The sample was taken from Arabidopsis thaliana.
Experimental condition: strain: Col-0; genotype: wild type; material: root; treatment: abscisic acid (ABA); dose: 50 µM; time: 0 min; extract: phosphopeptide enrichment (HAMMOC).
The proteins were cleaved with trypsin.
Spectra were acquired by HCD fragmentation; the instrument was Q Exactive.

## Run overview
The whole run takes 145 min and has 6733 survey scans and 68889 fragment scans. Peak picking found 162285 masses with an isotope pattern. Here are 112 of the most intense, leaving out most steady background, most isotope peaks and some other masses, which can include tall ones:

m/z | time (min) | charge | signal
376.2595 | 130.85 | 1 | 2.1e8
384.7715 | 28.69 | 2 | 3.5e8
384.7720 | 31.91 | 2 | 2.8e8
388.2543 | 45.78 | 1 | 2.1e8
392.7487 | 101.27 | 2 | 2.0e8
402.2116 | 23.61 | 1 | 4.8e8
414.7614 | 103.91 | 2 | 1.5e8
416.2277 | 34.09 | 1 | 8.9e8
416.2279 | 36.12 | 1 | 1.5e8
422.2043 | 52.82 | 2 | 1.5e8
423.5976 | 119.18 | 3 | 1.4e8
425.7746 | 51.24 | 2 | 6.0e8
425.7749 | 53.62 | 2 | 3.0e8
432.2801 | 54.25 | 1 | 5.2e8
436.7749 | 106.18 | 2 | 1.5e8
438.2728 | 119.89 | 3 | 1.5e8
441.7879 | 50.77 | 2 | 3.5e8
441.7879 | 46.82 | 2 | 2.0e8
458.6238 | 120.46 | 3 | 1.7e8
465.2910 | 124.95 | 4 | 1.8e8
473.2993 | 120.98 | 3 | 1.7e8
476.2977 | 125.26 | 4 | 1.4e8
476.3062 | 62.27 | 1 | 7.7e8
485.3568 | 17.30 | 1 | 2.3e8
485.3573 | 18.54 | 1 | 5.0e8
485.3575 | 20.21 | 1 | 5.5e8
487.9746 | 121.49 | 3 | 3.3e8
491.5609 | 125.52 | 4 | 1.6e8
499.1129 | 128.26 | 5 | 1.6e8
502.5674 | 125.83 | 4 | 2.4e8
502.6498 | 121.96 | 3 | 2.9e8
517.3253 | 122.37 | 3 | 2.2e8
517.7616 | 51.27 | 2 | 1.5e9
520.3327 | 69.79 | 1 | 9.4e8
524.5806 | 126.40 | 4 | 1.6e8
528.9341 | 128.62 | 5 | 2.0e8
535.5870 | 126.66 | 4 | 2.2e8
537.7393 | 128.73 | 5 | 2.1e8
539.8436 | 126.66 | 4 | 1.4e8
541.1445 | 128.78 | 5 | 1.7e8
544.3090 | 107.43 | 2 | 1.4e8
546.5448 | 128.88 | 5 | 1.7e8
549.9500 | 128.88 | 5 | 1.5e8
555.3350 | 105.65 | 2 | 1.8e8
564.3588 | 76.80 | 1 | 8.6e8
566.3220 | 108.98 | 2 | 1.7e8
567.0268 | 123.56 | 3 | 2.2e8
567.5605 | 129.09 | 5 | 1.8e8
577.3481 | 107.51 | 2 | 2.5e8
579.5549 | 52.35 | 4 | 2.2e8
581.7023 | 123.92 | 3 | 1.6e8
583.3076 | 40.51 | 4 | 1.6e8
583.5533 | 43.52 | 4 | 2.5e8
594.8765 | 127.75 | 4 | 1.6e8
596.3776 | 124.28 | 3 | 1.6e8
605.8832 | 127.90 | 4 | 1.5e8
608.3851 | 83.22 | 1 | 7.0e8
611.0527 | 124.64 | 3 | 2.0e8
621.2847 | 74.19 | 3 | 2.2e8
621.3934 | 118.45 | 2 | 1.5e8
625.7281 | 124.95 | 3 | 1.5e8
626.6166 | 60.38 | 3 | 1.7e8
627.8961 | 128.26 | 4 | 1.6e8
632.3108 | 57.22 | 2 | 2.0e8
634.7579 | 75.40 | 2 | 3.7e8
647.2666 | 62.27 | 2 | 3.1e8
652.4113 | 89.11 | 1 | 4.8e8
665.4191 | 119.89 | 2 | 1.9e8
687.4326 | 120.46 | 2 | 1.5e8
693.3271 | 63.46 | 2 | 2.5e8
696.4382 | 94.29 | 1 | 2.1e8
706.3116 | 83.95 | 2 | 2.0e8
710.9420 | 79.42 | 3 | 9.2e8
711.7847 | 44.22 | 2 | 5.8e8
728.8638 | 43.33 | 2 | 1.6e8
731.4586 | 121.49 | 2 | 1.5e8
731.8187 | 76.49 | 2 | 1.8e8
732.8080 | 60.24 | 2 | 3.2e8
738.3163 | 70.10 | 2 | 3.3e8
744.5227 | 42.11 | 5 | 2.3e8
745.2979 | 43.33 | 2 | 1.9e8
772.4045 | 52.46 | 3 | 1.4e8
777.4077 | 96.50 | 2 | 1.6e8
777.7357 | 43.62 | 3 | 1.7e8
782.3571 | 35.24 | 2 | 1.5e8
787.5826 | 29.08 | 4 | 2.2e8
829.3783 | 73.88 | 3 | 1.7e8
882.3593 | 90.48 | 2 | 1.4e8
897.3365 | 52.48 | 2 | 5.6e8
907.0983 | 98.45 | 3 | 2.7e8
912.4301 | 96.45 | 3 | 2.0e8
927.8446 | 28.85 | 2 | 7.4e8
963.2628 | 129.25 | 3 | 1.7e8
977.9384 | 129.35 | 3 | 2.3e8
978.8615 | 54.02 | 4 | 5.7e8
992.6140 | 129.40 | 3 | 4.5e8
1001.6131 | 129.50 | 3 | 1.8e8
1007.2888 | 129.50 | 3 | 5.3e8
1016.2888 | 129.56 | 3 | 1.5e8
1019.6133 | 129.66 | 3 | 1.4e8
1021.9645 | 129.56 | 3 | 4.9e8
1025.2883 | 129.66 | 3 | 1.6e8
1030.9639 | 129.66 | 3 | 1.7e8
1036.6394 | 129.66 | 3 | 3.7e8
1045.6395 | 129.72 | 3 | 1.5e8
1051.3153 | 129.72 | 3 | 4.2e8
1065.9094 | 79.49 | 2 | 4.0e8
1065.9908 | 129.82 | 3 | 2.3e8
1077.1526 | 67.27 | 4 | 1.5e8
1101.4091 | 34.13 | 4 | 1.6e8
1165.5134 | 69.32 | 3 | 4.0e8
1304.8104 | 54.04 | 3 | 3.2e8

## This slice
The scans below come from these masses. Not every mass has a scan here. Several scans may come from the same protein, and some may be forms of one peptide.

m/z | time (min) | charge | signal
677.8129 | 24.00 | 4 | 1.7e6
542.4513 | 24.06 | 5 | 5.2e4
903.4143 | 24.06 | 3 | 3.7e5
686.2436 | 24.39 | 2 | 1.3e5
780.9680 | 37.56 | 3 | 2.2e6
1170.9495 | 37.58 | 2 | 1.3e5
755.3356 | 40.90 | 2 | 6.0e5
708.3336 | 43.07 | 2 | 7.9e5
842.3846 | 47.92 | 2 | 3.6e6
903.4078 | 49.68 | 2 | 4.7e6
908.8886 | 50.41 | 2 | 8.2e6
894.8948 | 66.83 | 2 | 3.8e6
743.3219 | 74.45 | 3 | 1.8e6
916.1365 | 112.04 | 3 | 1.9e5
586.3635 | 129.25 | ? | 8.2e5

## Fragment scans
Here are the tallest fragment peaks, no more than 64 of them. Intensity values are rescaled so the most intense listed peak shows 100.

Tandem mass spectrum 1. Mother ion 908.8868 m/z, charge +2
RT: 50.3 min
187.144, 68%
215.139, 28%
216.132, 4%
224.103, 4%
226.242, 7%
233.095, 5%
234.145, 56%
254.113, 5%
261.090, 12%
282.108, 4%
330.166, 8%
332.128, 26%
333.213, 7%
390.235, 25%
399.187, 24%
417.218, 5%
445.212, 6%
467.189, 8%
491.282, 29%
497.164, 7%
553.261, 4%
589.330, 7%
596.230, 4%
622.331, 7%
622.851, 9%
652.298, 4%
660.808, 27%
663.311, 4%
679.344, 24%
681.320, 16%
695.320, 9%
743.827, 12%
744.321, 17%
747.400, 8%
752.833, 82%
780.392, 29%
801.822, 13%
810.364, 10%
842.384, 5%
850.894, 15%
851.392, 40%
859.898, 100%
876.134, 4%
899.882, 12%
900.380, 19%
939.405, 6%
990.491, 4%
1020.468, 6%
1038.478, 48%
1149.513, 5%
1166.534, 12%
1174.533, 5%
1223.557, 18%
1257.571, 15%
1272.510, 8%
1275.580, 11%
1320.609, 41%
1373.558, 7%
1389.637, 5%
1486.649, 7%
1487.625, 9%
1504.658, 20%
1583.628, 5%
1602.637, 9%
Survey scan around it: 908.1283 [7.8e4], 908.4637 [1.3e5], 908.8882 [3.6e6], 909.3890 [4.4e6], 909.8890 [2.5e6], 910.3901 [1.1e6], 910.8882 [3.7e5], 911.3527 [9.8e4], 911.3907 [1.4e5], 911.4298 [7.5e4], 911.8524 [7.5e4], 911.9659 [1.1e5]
Annotation: 234.145 = y(2) +SK, 333.213 = y(3) +V, 390.235 = y(4) +G, 491.282 = y(5) +T, 679.344 = y(7) +GM, 780.392 = y(8) +T, 1038.478 = y(10) +EE, 1166.534 = y(11) +Q, 1223.557 = y(12) +G, 1320.609 = y(13) +P, 660.808 = y(13)^2, 1602.637 = y(15) +DS(+79.97), 801.822 = y(15)^2, 215.139 = b(2) +TI, 330.166 = b(3) +D, 497.164 = b(4) +S(+79.97), 1583.628 = b(15), 216.132 = y(2)-H2O, 1020.468 = y(10)-H2O, 1149.513 = y(11)-NH3, 652.298 = y(13)-NH3^2, 1389.637 = y(14)-H3PO4, 695.320 = y(14)-H3PO4^2, 1504.658 = y(15)-H3PO4, 752.833 = y(15)-H3PO4^2, 399.187 = b(4)-H3PO4, 553.261 = b(6)-H3PO4, 681.320 = b(7)-H3PO4, 810.364 = b(8)-H3PO4, 939.405 = b(9)-H3PO4, 187.144 = a(2), 859.898 = prec-H3PO4^2, 899.882 = prec-H2O^2, 900.380 = prec-NH3^2, 233.095 = internal MT
Interpretation: TIDS(+79.97)PGQEETGMTGVSK
Probability: 0.99
Other candidates: none
Protein: Transcription factor Pur-alpha 1 (PURA1, Q9SKZ1)

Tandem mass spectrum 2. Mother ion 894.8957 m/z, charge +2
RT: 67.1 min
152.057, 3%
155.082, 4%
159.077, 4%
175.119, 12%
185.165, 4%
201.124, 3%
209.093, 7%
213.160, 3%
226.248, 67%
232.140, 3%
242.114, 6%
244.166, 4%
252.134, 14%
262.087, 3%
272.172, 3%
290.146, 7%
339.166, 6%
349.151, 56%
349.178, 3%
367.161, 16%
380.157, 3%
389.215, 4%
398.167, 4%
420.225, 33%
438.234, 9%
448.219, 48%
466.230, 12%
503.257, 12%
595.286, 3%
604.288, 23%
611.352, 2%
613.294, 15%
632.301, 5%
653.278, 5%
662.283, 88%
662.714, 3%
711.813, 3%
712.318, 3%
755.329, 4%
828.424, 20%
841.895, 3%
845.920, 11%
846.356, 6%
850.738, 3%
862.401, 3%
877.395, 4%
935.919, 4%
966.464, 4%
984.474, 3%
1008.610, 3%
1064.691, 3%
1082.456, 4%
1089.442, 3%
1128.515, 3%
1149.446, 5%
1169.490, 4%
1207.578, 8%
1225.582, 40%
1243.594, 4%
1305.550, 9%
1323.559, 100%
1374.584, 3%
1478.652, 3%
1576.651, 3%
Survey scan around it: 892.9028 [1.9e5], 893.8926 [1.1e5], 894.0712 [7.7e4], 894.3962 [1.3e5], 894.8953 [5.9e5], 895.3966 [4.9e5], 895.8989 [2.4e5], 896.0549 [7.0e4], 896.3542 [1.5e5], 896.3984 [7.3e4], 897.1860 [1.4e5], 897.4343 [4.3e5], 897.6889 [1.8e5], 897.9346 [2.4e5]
Annotation: 175.119 = y(1) +R, 290.146 = y(2) +D, 389.215 = y(3) +V, 503.257 = y(4) +N, 632.301 = y(5) +E, 828.424 = y(7) +PV, 1082.456 = y(9) +SS(+79.97), 1169.490 = y(10) +S, 1323.559 = y(12) +PG, 662.283 = y(12)^2, 711.813 = y(13)^2 +V, 755.329 = y(14)^2 +S, 209.093 = b(2) +(-17.03)-QP, 367.161 = b(4) +AS, 466.230 = b(5) +V, 984.474 = y(9)-H3PO4, 1225.582 = y(12)-H3PO4, 1305.550 = y(12)-H2O, 613.294 = y(12)-H3PO4^2, 653.278 = y(12)-H2O^2, 349.151 = b(4)-H2O, 448.219 = b(5)-H2O, 252.134 = a(3), 339.166 = a(4), 438.234 = a(5), 155.082 = internal PG, 159.077 = internal AS, 242.114 = internal PGS, 712.318 = y(13)^2+i
Interpretation: (-17.03)-QPASVPGSSS(+79.97)PVENVDR
Probability: 0.80
Other candidates: (-17.03)-QPASVPGSS(+79.97)SPVENVDR (confidence 0.20)
Localization is not certain.
Protein: Pre-mRNA-processing protein 40B (PRP40B, F4JCC1)

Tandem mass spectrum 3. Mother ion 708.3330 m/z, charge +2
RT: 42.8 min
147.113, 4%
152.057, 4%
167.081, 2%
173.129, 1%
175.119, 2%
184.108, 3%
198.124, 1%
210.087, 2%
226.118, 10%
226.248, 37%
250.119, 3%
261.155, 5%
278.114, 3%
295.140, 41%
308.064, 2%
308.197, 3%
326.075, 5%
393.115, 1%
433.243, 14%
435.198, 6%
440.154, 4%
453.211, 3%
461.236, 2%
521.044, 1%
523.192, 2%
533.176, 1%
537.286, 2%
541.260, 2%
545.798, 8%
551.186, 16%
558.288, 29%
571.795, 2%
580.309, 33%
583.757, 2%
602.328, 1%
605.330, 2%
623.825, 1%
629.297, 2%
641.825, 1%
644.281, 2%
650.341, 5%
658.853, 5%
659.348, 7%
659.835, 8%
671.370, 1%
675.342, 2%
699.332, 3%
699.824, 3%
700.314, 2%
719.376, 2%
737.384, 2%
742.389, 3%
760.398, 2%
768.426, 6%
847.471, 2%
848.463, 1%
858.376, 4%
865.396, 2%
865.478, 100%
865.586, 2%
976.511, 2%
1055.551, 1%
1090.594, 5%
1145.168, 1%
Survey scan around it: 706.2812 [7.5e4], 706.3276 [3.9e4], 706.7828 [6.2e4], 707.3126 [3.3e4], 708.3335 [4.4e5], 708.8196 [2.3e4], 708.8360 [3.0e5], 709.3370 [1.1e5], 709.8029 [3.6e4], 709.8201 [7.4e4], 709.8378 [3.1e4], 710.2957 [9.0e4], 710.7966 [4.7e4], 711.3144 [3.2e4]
Annotation: 147.113 = y(1) +K, 261.155 = y(2) +N, 461.236 = y(4) +AE, 558.288 = y(5) +P, 671.370 = y(6) +L, 768.426 = y(7) +P, 865.478 = y(8) +P, 433.243 = y(8)^2, 1090.594 = y(10) +PQ, 545.798 = y(10)^2, 629.297 = y(11)^2 +S(+79.97), 326.075 = b(3) +ASS(+79.97), 551.186 = b(5) +PQ, 858.376 = b(8) +PPL, 541.260 = y(5)-NH3, 847.471 = y(8)-H2O, 976.511 = y(9)-NH3, 537.286 = y(10)-NH3^2, 580.309 = y(11)-H3PO4^2, 623.825 = y(12)-H3PO4^2, 308.064 = b(3)-H2O, 453.211 = b(5)-H3PO4, 533.176 = b(5)-H2O, 760.398 = b(8)-H3PO4, 523.192 = a(5), 659.348 = prec-H3PO4^2, 699.332 = prec-H2O^2, 699.824 = prec-NH3^2, 198.124 = internal PQ-CO, 226.118 = internal PQ, 308.197 = internal PPL, 393.115 = internal S(+79.97)PQ, 605.330 = internal PPLPAE
Interpretation: ASS(+79.97)PQPPLPAENK
Probability: 0.99
Other candidates: none
Protein: Myb family transcription factor PHL6 (PHL6, Q949U2)

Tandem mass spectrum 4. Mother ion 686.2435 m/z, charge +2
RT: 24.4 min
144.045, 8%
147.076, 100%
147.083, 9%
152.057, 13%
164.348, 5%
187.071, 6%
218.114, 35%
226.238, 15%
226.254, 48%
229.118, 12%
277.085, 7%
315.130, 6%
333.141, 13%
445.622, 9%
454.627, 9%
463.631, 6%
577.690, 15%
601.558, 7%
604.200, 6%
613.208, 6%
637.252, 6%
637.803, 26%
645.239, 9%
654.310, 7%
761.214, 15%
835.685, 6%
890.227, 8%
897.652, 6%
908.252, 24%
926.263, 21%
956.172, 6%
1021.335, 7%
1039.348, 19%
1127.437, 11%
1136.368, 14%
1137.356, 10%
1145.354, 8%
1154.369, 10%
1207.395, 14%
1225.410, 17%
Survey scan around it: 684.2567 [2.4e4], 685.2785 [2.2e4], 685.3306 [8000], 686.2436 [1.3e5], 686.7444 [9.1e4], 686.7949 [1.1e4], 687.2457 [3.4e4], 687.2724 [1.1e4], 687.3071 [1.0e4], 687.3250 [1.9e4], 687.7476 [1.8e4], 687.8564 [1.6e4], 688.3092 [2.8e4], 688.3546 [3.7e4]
Annotation: 147.076 = y(1) +Q, 218.114 = y(2) +A, 333.141 = y(3) +D, 926.263 = b(7), 463.631 = b(7)^2, 1039.348 = b(8) +I, 1154.369 = b(9) +D, 577.690 = b(9)^2, 1225.410 = b(10) +A, 613.208 = b(10)^2, 315.130 = y(3)-H2O, 761.214 = b(6)-H2O, 908.252 = b(7)-H2O, 454.627 = b(7)-H2O^2, 1021.335 = b(8)-H2O, 1136.368 = b(9)-H2O, 1127.437 = b(10)-H3PO4, 1207.395 = b(10)-H2O, 604.200 = b(10)-H2O^2, 637.252 = prec-H3PO4^2, 187.071 = internal DA, 229.118 = internal ID, 277.085 = internal EM(+15.99)
Interpretation: EHS(+79.97)DTEM(+15.99)IDAQ
Probability: 0.75
Other candidates: EHSDT(+79.97)EM(+15.99)IDAQ (confidence 0.15)
Localization is not certain.
Protein: Ubiquitin carboxyl-terminal hydrolase 19 (UBP19, Q9SJA1)

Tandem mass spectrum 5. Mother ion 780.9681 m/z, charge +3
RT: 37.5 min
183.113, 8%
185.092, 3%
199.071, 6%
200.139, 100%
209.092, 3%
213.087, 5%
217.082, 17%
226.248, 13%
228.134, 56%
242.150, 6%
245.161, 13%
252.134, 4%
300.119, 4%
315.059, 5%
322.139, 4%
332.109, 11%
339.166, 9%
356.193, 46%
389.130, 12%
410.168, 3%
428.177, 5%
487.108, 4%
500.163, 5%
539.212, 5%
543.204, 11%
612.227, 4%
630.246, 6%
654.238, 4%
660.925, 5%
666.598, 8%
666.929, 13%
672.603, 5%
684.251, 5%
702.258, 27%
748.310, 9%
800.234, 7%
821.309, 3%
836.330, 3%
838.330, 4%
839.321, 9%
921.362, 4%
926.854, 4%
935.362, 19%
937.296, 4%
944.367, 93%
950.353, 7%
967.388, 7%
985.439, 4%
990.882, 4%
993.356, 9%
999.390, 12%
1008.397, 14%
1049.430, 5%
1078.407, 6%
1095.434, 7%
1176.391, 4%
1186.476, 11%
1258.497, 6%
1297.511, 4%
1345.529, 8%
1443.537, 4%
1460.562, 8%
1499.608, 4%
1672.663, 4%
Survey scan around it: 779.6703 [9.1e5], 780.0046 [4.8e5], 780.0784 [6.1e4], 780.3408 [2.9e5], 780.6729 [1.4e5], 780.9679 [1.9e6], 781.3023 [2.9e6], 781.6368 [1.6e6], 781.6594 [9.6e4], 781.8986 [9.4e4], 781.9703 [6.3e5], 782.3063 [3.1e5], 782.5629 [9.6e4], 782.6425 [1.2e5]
Annotation: 315.059 = y(2) +S(+79.97)E, 487.108 = y(4) +GD, 800.234 = y(7) +PSE, 937.296 = y(8) +H, 993.356 = y(17)^2, 228.134 = b(2) +NI, 356.193 = b(3) +Q, 217.082 = y(2)-H3PO4, 332.109 = y(3)-H3PO4, 389.130 = y(4)-H3PO4, 702.258 = y(7)-H3PO4, 839.321 = y(8)-H3PO4, 1095.434 = y(10)-H3PO4, 1176.391 = y(10)-NH3, 1258.497 = y(11)-H3PO4, 1345.529 = y(12)-H3PO4, 1460.562 = y(13)-H3PO4, 838.330 = y(15)-H3PO4^2, 944.367 = y(17)-H3PO4^2, 1008.397 = y(18)-H3PO4^2, 339.166 = b(3)-NH3, 200.139 = a(2), 748.310 = prec-H3PO4^3, 185.092 = internal PS, 213.087 = internal PD, 242.150 = internal IQ, 300.119 = internal PDS, 428.177 = internal QPDS, 543.204 = internal PDSQD
Interpretation: NIQPDSQDSYQQHPSEGDS(+79.97)E
Probability: 0.99
Other candidates: none
Protein: AAA+ ATPase domain-containing protein (At5g53540, A0A654GAV3)

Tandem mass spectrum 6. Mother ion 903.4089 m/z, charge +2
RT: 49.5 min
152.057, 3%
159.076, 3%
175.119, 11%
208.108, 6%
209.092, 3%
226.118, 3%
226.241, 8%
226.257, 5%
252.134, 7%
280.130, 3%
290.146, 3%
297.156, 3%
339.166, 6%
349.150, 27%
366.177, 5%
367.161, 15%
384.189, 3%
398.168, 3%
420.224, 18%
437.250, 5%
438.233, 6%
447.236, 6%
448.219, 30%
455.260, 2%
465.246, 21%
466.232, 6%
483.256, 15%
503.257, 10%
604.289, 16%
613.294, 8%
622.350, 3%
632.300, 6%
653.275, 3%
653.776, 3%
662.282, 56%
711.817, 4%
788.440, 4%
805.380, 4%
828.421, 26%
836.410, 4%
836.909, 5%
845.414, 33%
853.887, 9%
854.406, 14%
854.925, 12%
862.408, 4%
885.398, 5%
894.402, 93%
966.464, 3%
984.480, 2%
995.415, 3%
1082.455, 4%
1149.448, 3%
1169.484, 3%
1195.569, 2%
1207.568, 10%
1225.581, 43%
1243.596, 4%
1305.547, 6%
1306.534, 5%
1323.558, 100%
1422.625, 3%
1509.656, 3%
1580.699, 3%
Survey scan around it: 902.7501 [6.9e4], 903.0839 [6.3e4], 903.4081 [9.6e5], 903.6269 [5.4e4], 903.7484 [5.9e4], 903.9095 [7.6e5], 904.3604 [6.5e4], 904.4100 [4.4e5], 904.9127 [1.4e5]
Annotation: 175.119 = y(1) +R, 290.146 = y(2) +D, 503.257 = y(4) +NV, 632.300 = y(5) +E, 828.421 = y(7) +PV, 995.415 = y(8) +S(+79.97), 1082.455 = y(9) +S, 1169.484 = y(10) +S, 1323.558 = y(12) +PG, 662.282 = y(12)^2, 1422.625 = y(13) +V, 711.817 = y(13)^2, 1509.656 = y(14) +S, 1580.699 = y(15) +A, 226.118 = b(2) +QP, 297.156 = b(3) +A, 384.189 = b(4) +S, 483.256 = b(5) +V, 984.480 = y(9)-H3PO4, 1225.581 = y(12)-H3PO4, 1305.547 = y(12)-H2O, 1306.534 = y(12)-NH3, 613.294 = y(12)-H3PO4^2, 653.275 = y(12)-H2O^2, 653.776 = y(12)-NH3^2, 208.108 = b(2)-H2O, 209.092 = b(2)-NH3, 280.130 = b(3)-NH3, 366.177 = b(4)-H2O, 367.161 = b(4)-NH3, 465.246 = b(5)-H2O, 466.232 = b(5)-NH3, 455.260 = a(5), 894.402 = prec-H2O^2, 159.076 = internal AS
Interpretation: QPASVPGSSS(+79.97)PVENVDR
Probability: 0.95
Other candidates: none
Protein: Pre-mRNA-processing protein 40B (PRP40B, F4JCC1)

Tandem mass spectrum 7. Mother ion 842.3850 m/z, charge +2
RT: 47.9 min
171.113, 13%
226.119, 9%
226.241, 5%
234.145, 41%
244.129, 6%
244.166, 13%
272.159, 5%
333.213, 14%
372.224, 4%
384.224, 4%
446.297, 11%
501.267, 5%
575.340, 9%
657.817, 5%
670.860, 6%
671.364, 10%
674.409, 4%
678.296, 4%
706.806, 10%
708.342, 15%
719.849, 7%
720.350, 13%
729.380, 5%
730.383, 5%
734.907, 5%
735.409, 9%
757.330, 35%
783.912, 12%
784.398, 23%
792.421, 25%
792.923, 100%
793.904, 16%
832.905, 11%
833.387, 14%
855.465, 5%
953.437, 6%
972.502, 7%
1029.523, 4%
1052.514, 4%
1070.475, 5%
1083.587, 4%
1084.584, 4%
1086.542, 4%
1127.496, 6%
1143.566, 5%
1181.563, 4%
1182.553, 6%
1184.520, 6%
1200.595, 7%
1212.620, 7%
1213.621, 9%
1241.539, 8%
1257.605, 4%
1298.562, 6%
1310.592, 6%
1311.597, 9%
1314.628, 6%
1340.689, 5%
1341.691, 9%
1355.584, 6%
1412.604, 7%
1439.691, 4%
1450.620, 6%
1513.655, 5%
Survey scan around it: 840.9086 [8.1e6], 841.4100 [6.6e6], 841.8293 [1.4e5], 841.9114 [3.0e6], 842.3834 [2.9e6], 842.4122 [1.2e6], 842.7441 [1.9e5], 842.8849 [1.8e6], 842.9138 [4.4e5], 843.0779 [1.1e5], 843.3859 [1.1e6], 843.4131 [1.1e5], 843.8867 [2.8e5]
Annotation: 234.145 = y(2) +SK, 333.213 = y(3) +V, 446.297 = y(4) +L, 575.340 = y(5) +E, 674.409 = y(6) +V, 1070.475 = y(10), 1127.496 = y(11) +G, 1184.520 = y(12) +G, 1241.539 = y(13) +G, 1298.562 = y(14) +G, 1355.584 = y(15) +G, 678.296 = y(15)^2, 1412.604 = y(16) +G, 706.806 = y(16)^2, 1513.655 = y(17) +T, 757.330 = y(17)^2, 171.113 = b(2) +AV, 272.159 = b(3) +T, 1450.620 = b(17), 972.502 = y(10)-H3PO4, 1029.523 = y(11)-H3PO4, 1086.542 = y(12)-H3PO4, 1143.566 = y(13)-H3PO4, 1200.595 = y(14)-H3PO4, 1257.605 = y(15)-H3PO4, 1314.628 = y(16)-H3PO4, 657.817 = y(16)-H3PO4^2, 708.342 = y(17)-H3PO4^2, 244.166 = a(3)
Interpretation: AVTGGGGGGGGS(+79.97)DVELVSK
Probability: 0.99
Other candidates: none
Protein: Transcription factor Pur-alpha 1 (PURA1, Q9SKZ1)

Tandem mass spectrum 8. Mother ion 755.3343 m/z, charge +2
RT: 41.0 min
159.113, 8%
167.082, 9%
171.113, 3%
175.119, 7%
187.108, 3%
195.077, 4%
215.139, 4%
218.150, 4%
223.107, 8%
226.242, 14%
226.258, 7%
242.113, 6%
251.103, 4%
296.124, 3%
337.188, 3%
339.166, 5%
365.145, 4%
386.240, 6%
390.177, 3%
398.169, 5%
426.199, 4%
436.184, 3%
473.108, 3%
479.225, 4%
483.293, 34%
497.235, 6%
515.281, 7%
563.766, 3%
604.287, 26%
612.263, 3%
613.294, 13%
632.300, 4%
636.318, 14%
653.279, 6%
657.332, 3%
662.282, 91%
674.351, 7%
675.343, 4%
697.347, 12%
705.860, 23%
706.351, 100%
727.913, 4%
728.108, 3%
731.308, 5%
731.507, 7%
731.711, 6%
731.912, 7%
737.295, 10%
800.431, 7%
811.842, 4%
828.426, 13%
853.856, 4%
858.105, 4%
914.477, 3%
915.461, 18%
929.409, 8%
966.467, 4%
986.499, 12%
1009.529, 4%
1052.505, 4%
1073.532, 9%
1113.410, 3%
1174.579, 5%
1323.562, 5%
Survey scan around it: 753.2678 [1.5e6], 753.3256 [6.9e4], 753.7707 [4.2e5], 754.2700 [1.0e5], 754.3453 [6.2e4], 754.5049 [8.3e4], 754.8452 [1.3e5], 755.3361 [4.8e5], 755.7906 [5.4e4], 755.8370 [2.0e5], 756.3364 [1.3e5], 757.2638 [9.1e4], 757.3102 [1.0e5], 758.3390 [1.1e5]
Annotation: 175.119 = y(1) +R, 632.300 = y(5), 828.426 = y(7) +PV, 915.461 = y(8) +S, 1323.562 = y(12), 662.282 = y(12)^2, 187.108 = b(2) +SV, 613.294 = y(12)-H3PO4^2, 653.279 = y(12)-H2O^2, 497.235 = b(6)-H3PO4, 159.113 = a(2), 706.351 = prec-H3PO4^2
Interpretation: SVPGS(+79.97)SSPVENVDR
Probability: 0.35
Other candidates: SVPGSS(+79.97)SPVENVDR (confidence 0.25)
Localization is not certain.
Protein: Pre-mRNA-processing protein 40B (PRP40B, F4JCC1), if the peptide is right

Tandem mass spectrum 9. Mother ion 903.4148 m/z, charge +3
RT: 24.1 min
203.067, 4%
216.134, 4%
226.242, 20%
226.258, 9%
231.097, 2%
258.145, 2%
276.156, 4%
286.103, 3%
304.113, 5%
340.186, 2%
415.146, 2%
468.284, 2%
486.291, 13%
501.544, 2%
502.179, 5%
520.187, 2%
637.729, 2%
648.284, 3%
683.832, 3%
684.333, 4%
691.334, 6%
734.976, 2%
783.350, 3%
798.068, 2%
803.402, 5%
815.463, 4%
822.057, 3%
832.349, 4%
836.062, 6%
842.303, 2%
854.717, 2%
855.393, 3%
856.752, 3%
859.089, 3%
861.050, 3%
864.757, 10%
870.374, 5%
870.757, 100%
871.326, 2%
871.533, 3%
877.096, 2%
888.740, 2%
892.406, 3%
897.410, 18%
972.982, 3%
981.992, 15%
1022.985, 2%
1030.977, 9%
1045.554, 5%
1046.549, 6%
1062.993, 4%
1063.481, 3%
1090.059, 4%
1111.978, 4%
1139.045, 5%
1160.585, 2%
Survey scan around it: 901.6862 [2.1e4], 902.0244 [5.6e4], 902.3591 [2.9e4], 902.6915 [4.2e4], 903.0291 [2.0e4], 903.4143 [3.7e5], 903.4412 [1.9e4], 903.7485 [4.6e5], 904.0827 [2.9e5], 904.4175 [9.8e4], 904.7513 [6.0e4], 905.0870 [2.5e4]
Annotation: 276.156 = y(2) +EK, 486.291 = y(4) +PL, 815.463 = y(7) +SNK, 1045.554 = y(9) +TE, 1160.585 = y(10) +D, 1030.977 = y(17)^2, 836.062 = y(21)^3, 203.067 = b(2) +SD, 304.113 = b(3) +T, 520.187 = b(5) +ES, 648.284 = b(6) +K, 691.334 = b(12)^2, 832.349 = b(14)^2 +S(+79.97)D, 1111.978 = b(19)^2, 258.145 = y(2)-H2O, 468.284 = y(4)-H2O, 683.832 = y(12)-H3PO4^2, 981.992 = y(17)-H3PO4^2, 286.103 = b(3)-H2O, 415.146 = b(4)-H2O, 502.179 = b(5)-H2O, 783.350 = b(14)-H3PO4^2, 1062.993 = b(19)-H3PO4^2, 870.757 = prec-H3PO4^3, 897.410 = prec-H2O^3, 216.134 = internal SK, 231.097 = internal TE, 340.186 = internal PLE, 684.333 = y(12)-H3PO4^2+i, 1046.549 = y(9)+i
Interpretation: SDTESKPLEKEHS(+79.97)DTESNKPLEK
Probability: 0.99
Other candidates: none
Protein: Ubiquitin carboxyl-terminal hydrolase 19 (UBP19, Q9SJA1)

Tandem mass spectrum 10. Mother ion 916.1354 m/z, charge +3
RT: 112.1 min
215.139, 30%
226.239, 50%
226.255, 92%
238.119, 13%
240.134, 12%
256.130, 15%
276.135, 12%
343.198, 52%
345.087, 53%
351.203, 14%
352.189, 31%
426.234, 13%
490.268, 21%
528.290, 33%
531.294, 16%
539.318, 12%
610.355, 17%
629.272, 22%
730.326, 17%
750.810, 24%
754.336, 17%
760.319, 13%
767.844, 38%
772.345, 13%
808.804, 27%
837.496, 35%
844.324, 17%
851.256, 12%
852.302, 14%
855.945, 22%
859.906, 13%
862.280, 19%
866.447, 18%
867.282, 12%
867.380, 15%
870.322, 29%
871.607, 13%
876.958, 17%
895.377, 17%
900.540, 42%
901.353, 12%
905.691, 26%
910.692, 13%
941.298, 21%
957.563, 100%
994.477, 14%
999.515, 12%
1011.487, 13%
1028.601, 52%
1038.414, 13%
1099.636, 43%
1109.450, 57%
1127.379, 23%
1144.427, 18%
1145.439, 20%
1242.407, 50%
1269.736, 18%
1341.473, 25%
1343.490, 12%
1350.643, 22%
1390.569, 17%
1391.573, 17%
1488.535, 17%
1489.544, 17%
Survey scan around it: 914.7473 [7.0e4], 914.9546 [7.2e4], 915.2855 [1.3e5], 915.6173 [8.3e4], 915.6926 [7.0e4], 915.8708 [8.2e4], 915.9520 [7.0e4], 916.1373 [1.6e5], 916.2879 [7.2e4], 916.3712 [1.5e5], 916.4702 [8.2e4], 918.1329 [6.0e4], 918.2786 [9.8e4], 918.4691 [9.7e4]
Annotation: 900.540 = y(8), 957.563 = y(9) +G, 1028.601 = y(10) +A, 1099.636 = y(11) +A, 1269.736 = y(13) +GL, 870.322 = b(9), 1038.414 = b(11) +PA, 1109.450 = b(12) +A, 772.345 = b(9)-H3PO4, 238.119 = internal PAS-H2O, 240.134 = internal PAA, 256.130 = internal PAS, 426.234 = internal PASLG, 539.318 = internal PASLGL
Interpretation: VAGS(+79.97)STSAEPAAPASLGLAAGPTILETVK
Probability: 0.25
Other candidates: VAGSSTS(+79.97)AEPAAPASLGLAAGPTILETVK (confidence 0.25); VAGSS(+79.97)TSAEPAAPASLGLAAGPTILETVK (confidence 0.25); VAGSST(+79.97)SAEPAAPASLGLAAGPTILETVK (confidence 0.10)
Localization is not certain.
Protein: Monothiol glutaredoxin-S17 (GRXS17, Q9ZPH2)

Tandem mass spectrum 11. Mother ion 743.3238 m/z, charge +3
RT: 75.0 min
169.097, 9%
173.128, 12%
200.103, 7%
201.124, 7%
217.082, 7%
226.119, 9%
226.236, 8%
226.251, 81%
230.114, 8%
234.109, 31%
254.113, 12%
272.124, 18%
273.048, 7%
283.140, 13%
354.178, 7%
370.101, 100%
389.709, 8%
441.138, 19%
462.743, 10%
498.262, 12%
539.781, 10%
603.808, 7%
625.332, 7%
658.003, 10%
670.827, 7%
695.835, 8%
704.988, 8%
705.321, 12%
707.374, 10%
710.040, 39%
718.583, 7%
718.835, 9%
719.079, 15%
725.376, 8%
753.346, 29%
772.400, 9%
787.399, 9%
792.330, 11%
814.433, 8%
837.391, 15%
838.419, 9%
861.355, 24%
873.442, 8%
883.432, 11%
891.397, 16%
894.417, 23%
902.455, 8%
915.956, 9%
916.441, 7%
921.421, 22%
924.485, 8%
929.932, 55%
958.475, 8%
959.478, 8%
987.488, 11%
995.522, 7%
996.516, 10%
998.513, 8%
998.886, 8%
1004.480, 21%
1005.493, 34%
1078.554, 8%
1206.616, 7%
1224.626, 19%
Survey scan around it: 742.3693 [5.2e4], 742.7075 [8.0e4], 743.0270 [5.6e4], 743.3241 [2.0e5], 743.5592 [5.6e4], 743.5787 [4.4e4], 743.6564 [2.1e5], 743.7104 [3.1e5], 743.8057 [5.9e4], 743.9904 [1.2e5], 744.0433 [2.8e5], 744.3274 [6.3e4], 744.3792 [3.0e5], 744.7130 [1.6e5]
Annotation: 273.048 = y(2) +S(+79.97)S, 370.101 = y(3) +P, 441.138 = y(4) +A, 792.330 = b(7), 891.397 = b(8) +V, 1004.480 = b(9) +L, 695.835 = b(12)^2 +KEE, 753.346 = b(13)^2 +D, 837.391 = b(15)^2 +PA, 894.417 = b(16)^2 +N, 929.932 = b(17)^2 +A, 272.124 = y(3)-H3PO4, 921.421 = b(17)-NH3^2, 283.140 = internal PAN, 354.178 = internal PANA
Interpretation: GRDDFSNVLKEEDPANAPS(+79.97)S
Probability: 0.80
Other candidates: GRDDFSNVLKEEDPANAPSS(+79.97) (confidence 0.10)
Localization is not certain.
Protein: AIG2-like protein B (AIG2LB, Q9FIX1)
Probable second peptide in the scan: EVKPAAEAQATQPGATIANFTN (3+, m/z 743.71): 234.109 = y(2), 924.485 = b(9), 995.522 = b(10), 1005.493 = y(10), 1224.626 = b(12)

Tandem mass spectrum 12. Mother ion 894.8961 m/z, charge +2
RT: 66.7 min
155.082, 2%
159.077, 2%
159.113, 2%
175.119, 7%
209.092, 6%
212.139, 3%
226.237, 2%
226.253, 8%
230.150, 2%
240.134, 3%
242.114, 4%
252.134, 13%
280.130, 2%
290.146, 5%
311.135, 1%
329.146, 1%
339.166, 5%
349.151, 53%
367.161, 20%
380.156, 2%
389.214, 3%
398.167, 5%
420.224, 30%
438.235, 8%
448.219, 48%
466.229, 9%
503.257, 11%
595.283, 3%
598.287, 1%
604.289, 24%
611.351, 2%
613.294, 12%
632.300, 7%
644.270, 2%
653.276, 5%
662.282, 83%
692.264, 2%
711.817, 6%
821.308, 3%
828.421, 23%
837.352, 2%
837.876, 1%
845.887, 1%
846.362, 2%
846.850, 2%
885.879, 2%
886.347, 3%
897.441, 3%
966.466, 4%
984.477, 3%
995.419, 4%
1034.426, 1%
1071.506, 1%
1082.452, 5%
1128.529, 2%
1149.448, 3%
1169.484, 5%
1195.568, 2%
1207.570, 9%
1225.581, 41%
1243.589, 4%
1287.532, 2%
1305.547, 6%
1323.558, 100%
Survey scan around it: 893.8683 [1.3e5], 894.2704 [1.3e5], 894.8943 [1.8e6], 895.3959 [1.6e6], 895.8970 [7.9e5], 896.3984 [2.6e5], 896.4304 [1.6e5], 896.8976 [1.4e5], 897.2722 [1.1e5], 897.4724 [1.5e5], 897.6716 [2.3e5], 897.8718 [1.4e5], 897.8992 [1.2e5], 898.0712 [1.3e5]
Against scan 6, the neutral mass is about 17.03 Da lighter. Shared peaks include scan 6's y(5), y(7), y(8), y(9), y(10), y(12), y(12)^2 and y(13)^2. Moved by the same mass: scan 6's b(2) to 209.092, b(3) to 280.130, b(4) to 367.161, b(5) to 466.229.
Annotation: 175.119 = y(1) +R, 290.146 = y(2) +D, 389.214 = y(3) +V, 503.257 = y(4) +N, 632.300 = y(5) +E, 828.421 = y(7) +PV, 995.419 = y(8) +S(+79.97), 1082.452 = y(9) +S, 1169.484 = y(10) +S, 1323.558 = y(12) +PG, 662.282 = y(12)^2, 711.817 = y(13)^2 +V, 209.092 = b(2) +(-17.03)-QP, 280.130 = b(3) +A, 367.161 = b(4) +S, 466.229 = b(5) +V, 897.441 = y(8)-H3PO4, 984.477 = y(9)-H3PO4, 1071.506 = y(10)-H3PO4, 1128.529 = y(11)-H3PO4, 1225.581 = y(12)-H3PO4, 1305.547 = y(12)-H2O, 613.294 = y(12)-H3PO4^2, 653.276 = y(12)-H2O^2, 349.151 = b(4)-H2O, 448.219 = b(5)-H2O, 252.134 = a(3), 339.166 = a(4), 438.235 = a(5), 155.082 = internal PG, 159.077 = internal AS, 242.114 = internal PGS, 329.146 = internal NVD
Interpretation: (-17.03)-QPASVPGSSS(+79.97)PVENVDR
Probability: 0.99
Other candidates: none
Protein: Pre-mRNA-processing protein 40B (PRP40B, F4JCC1)

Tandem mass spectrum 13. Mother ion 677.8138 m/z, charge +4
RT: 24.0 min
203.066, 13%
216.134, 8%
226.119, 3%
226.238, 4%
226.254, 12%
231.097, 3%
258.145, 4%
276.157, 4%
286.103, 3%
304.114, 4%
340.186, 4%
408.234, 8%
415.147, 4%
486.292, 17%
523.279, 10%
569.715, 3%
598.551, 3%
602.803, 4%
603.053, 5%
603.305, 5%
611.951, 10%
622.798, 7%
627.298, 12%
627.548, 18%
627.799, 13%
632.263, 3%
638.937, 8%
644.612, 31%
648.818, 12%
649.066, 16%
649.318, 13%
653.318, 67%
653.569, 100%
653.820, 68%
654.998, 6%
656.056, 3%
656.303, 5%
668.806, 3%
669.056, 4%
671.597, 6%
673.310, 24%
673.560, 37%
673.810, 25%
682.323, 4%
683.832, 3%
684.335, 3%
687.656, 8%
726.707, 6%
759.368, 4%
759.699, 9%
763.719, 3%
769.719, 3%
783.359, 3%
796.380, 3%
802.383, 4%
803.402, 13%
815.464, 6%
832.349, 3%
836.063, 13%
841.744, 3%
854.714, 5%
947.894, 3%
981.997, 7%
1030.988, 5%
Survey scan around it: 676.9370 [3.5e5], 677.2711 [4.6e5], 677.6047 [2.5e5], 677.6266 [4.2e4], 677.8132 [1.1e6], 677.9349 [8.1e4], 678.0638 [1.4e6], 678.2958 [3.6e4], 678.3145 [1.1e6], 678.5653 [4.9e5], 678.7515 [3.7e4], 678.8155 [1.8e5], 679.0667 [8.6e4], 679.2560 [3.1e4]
Same neutral mass as scan 9, in a different charge state and at about the same time. The peaks in common include scan 9's b(2), b(3), b(14)^2, y(2), y(4), y(7), y(17)^2 and y(21)^3.
Annotation: 276.157 = y(2) +EK, 486.292 = y(4) +PL, 815.464 = y(7) +SNK, 408.234 = y(7)^2, 523.279 = y(9)^2 +TE, 1030.988 = y(17)^2, 687.656 = y(17)^3, 759.368 = y(19)^3 +SK, 802.383 = y(20)^3 +E, 836.063 = y(21)^3 +T, 627.298 = y(21)^4, 656.056 = y(22)^4 +D, 203.066 = b(2) +SD, 304.114 = b(3) +T, 622.798 = b(11)^2, 832.349 = b(14)^2 +HS(+79.97)D, 854.714 = b(22)^3, 258.145 = y(2)-H2O, 683.832 = y(12)-H3PO4^2, 981.997 = y(17)-H3PO4^2, 286.103 = b(3)-H2O, 415.147 = b(4)-H2O, 682.323 = b(12)-H2O^2, 783.359 = b(14)-H3PO4^2, 653.318 = prec-H3PO4^4, 673.310 = prec-H2O^4, 673.560 = prec-NH3^4, 340.186 = internal PLE, 627.548 = y(21)^4+i, 627.799 = y(21)^4+2i, 653.569 = prec-H3PO4^4+i, 653.820 = prec-H3PO4^4+2i, 656.303 = y(22)^4+i, 673.810 = prec-NH3^4+i, 684.335 = y(12)-H3PO4^2+i, 759.699 = y(19)^3+i
Interpretation: SDTESKPLEKEHS(+79.97)DTESNKPLEK
Probability: 0.85
Other candidates: none
Protein: Ubiquitin carboxyl-terminal hydrolase 19 (UBP19, Q9SJA1)

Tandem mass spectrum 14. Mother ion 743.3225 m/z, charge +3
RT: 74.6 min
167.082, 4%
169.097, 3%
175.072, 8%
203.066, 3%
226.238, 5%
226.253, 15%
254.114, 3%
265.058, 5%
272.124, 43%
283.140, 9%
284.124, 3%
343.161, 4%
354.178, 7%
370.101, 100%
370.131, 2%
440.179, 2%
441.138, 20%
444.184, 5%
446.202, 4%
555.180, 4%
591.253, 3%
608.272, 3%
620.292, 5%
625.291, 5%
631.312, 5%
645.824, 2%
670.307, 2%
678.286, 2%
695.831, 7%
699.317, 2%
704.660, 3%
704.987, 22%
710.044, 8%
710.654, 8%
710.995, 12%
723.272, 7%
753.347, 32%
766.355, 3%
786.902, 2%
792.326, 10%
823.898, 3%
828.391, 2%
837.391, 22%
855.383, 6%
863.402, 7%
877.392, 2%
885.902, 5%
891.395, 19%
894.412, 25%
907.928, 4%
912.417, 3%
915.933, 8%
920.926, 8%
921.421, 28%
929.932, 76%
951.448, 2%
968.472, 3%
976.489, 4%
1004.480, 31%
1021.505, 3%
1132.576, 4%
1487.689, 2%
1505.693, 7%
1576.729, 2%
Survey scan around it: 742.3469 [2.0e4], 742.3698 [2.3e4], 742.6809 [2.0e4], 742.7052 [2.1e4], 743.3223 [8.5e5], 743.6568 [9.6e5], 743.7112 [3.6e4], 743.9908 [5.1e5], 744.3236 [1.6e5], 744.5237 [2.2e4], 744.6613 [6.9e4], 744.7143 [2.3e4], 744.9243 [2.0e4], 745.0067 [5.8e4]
Annotation: 370.101 = y(3) +PSS(+79.97), 441.138 = y(4) +A, 555.180 = y(5) +N, 723.272 = y(7) +PA, 444.184 = b(4), 591.253 = b(5) +F, 678.286 = b(6) +S, 792.326 = b(7) +N, 891.395 = b(8) +V, 446.202 = b(8)^2, 1004.480 = b(9) +L, 1132.576 = b(10) +K, 631.312 = b(11)^2 +E, 695.831 = b(12)^2 +E, 1505.693 = b(13) +D, 753.347 = b(13)^2, 837.391 = b(15)^2 +PA, 894.412 = b(16)^2 +N, 929.932 = b(17)^2 +A, 175.072 = y(2)-H3PO4, 272.124 = y(3)-H3PO4, 343.161 = y(4)-H3PO4, 625.291 = y(7)-H3PO4, 620.292 = y(12)-H3PO4^2, 1487.689 = b(13)-H2O, 828.391 = b(15)-H2O^2, 885.902 = b(16)-NH3^2, 920.926 = b(17)-H2O^2, 921.421 = b(17)-NH3^2, 863.402 = a(8), 976.489 = a(9), 169.097 = internal PA, 283.140 = internal PAN, 284.124 = internal DPA, 354.178 = internal PANA
Interpretation: GRDDFSNVLKEEDPANAPSS(+79.97)
Probability: 0.50
Other candidates: GRDDFSNVLKEEDPANAPS(+79.97)S (confidence 0.45)
Localization is not certain.
Protein: AIG2-like protein B (AIG2LB, Q9FIX1)

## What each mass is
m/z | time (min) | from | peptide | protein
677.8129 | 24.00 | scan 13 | SDTESKPLEKEHS(+79.97)DTESNKPLEK | UBP19
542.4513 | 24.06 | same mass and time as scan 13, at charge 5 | SDTESKPLEKEHS(+79.97)DTESNKPLEK | UBP19
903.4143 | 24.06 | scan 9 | SDTESKPLEKEHS(+79.97)DTESNKPLEK | UBP19
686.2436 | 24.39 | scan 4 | EHS(+79.97)DTEM(+15.99)IDAQ (site uncertain) | UBP19
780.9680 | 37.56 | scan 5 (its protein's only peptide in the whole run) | NIQPDSQDSYQQHPSEGDS(+79.97)E | AAA+ ATPase domain-containing protein (A0A654GAV3) (rests on one peptide)
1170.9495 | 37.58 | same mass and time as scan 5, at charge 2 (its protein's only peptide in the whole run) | NIQPDSQDSYQQHPSEGDS(+79.97)E | AAA+ ATPase domain-containing protein (A0A654GAV3) (rests on one peptide)
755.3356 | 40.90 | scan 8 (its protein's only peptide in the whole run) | SVPGS(+79.97)SSPVENVDR (only a guess) | PRP40B, if the peptide is right (rests on one peptide)
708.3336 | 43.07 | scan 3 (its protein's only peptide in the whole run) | ASS(+79.97)PQPPLPAENK | PHL6 (rests on one peptide)
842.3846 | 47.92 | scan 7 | AVTGGGGGGGGS(+79.97)DVELVSK | PURA1
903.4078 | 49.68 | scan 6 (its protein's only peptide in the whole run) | QPASVPGSSS(+79.97)PVENVDR | PRP40B (rests on one peptide)
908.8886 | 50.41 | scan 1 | TIDS(+79.97)PGQEETGMTGVSK | PURA1
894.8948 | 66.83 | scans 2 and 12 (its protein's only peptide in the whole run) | (-17.03)-QPASVPGSSS(+79.97)PVENVDR | PRP40B (rests on one peptide)
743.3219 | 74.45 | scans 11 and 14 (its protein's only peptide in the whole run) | GRDDFSNVLKEEDPANAPS(+79.97)S (site uncertain) | AIG2LB (rests on one peptide)
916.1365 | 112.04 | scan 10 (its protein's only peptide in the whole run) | VAGS(+79.97)STSAEPAAPASLGLAAGPTILETVK (site uncertain) | GRXS17 (rests on one peptide)
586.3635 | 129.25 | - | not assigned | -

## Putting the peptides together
- Scans 1 and 7: 2 peptides of Transcription factor Pur-alpha 1 (PURA1, Q9SKZ1). These scans cover residues 16-34 and 204-220 of its 296 residues.
- Scans 4, 9 and 13: 2 peptides of Ubiquitin carboxyl-terminal hydrolase 19 (UBP19, Q9SJA1). These scans cover residues 627-649 and 662-672 of its 672 residues.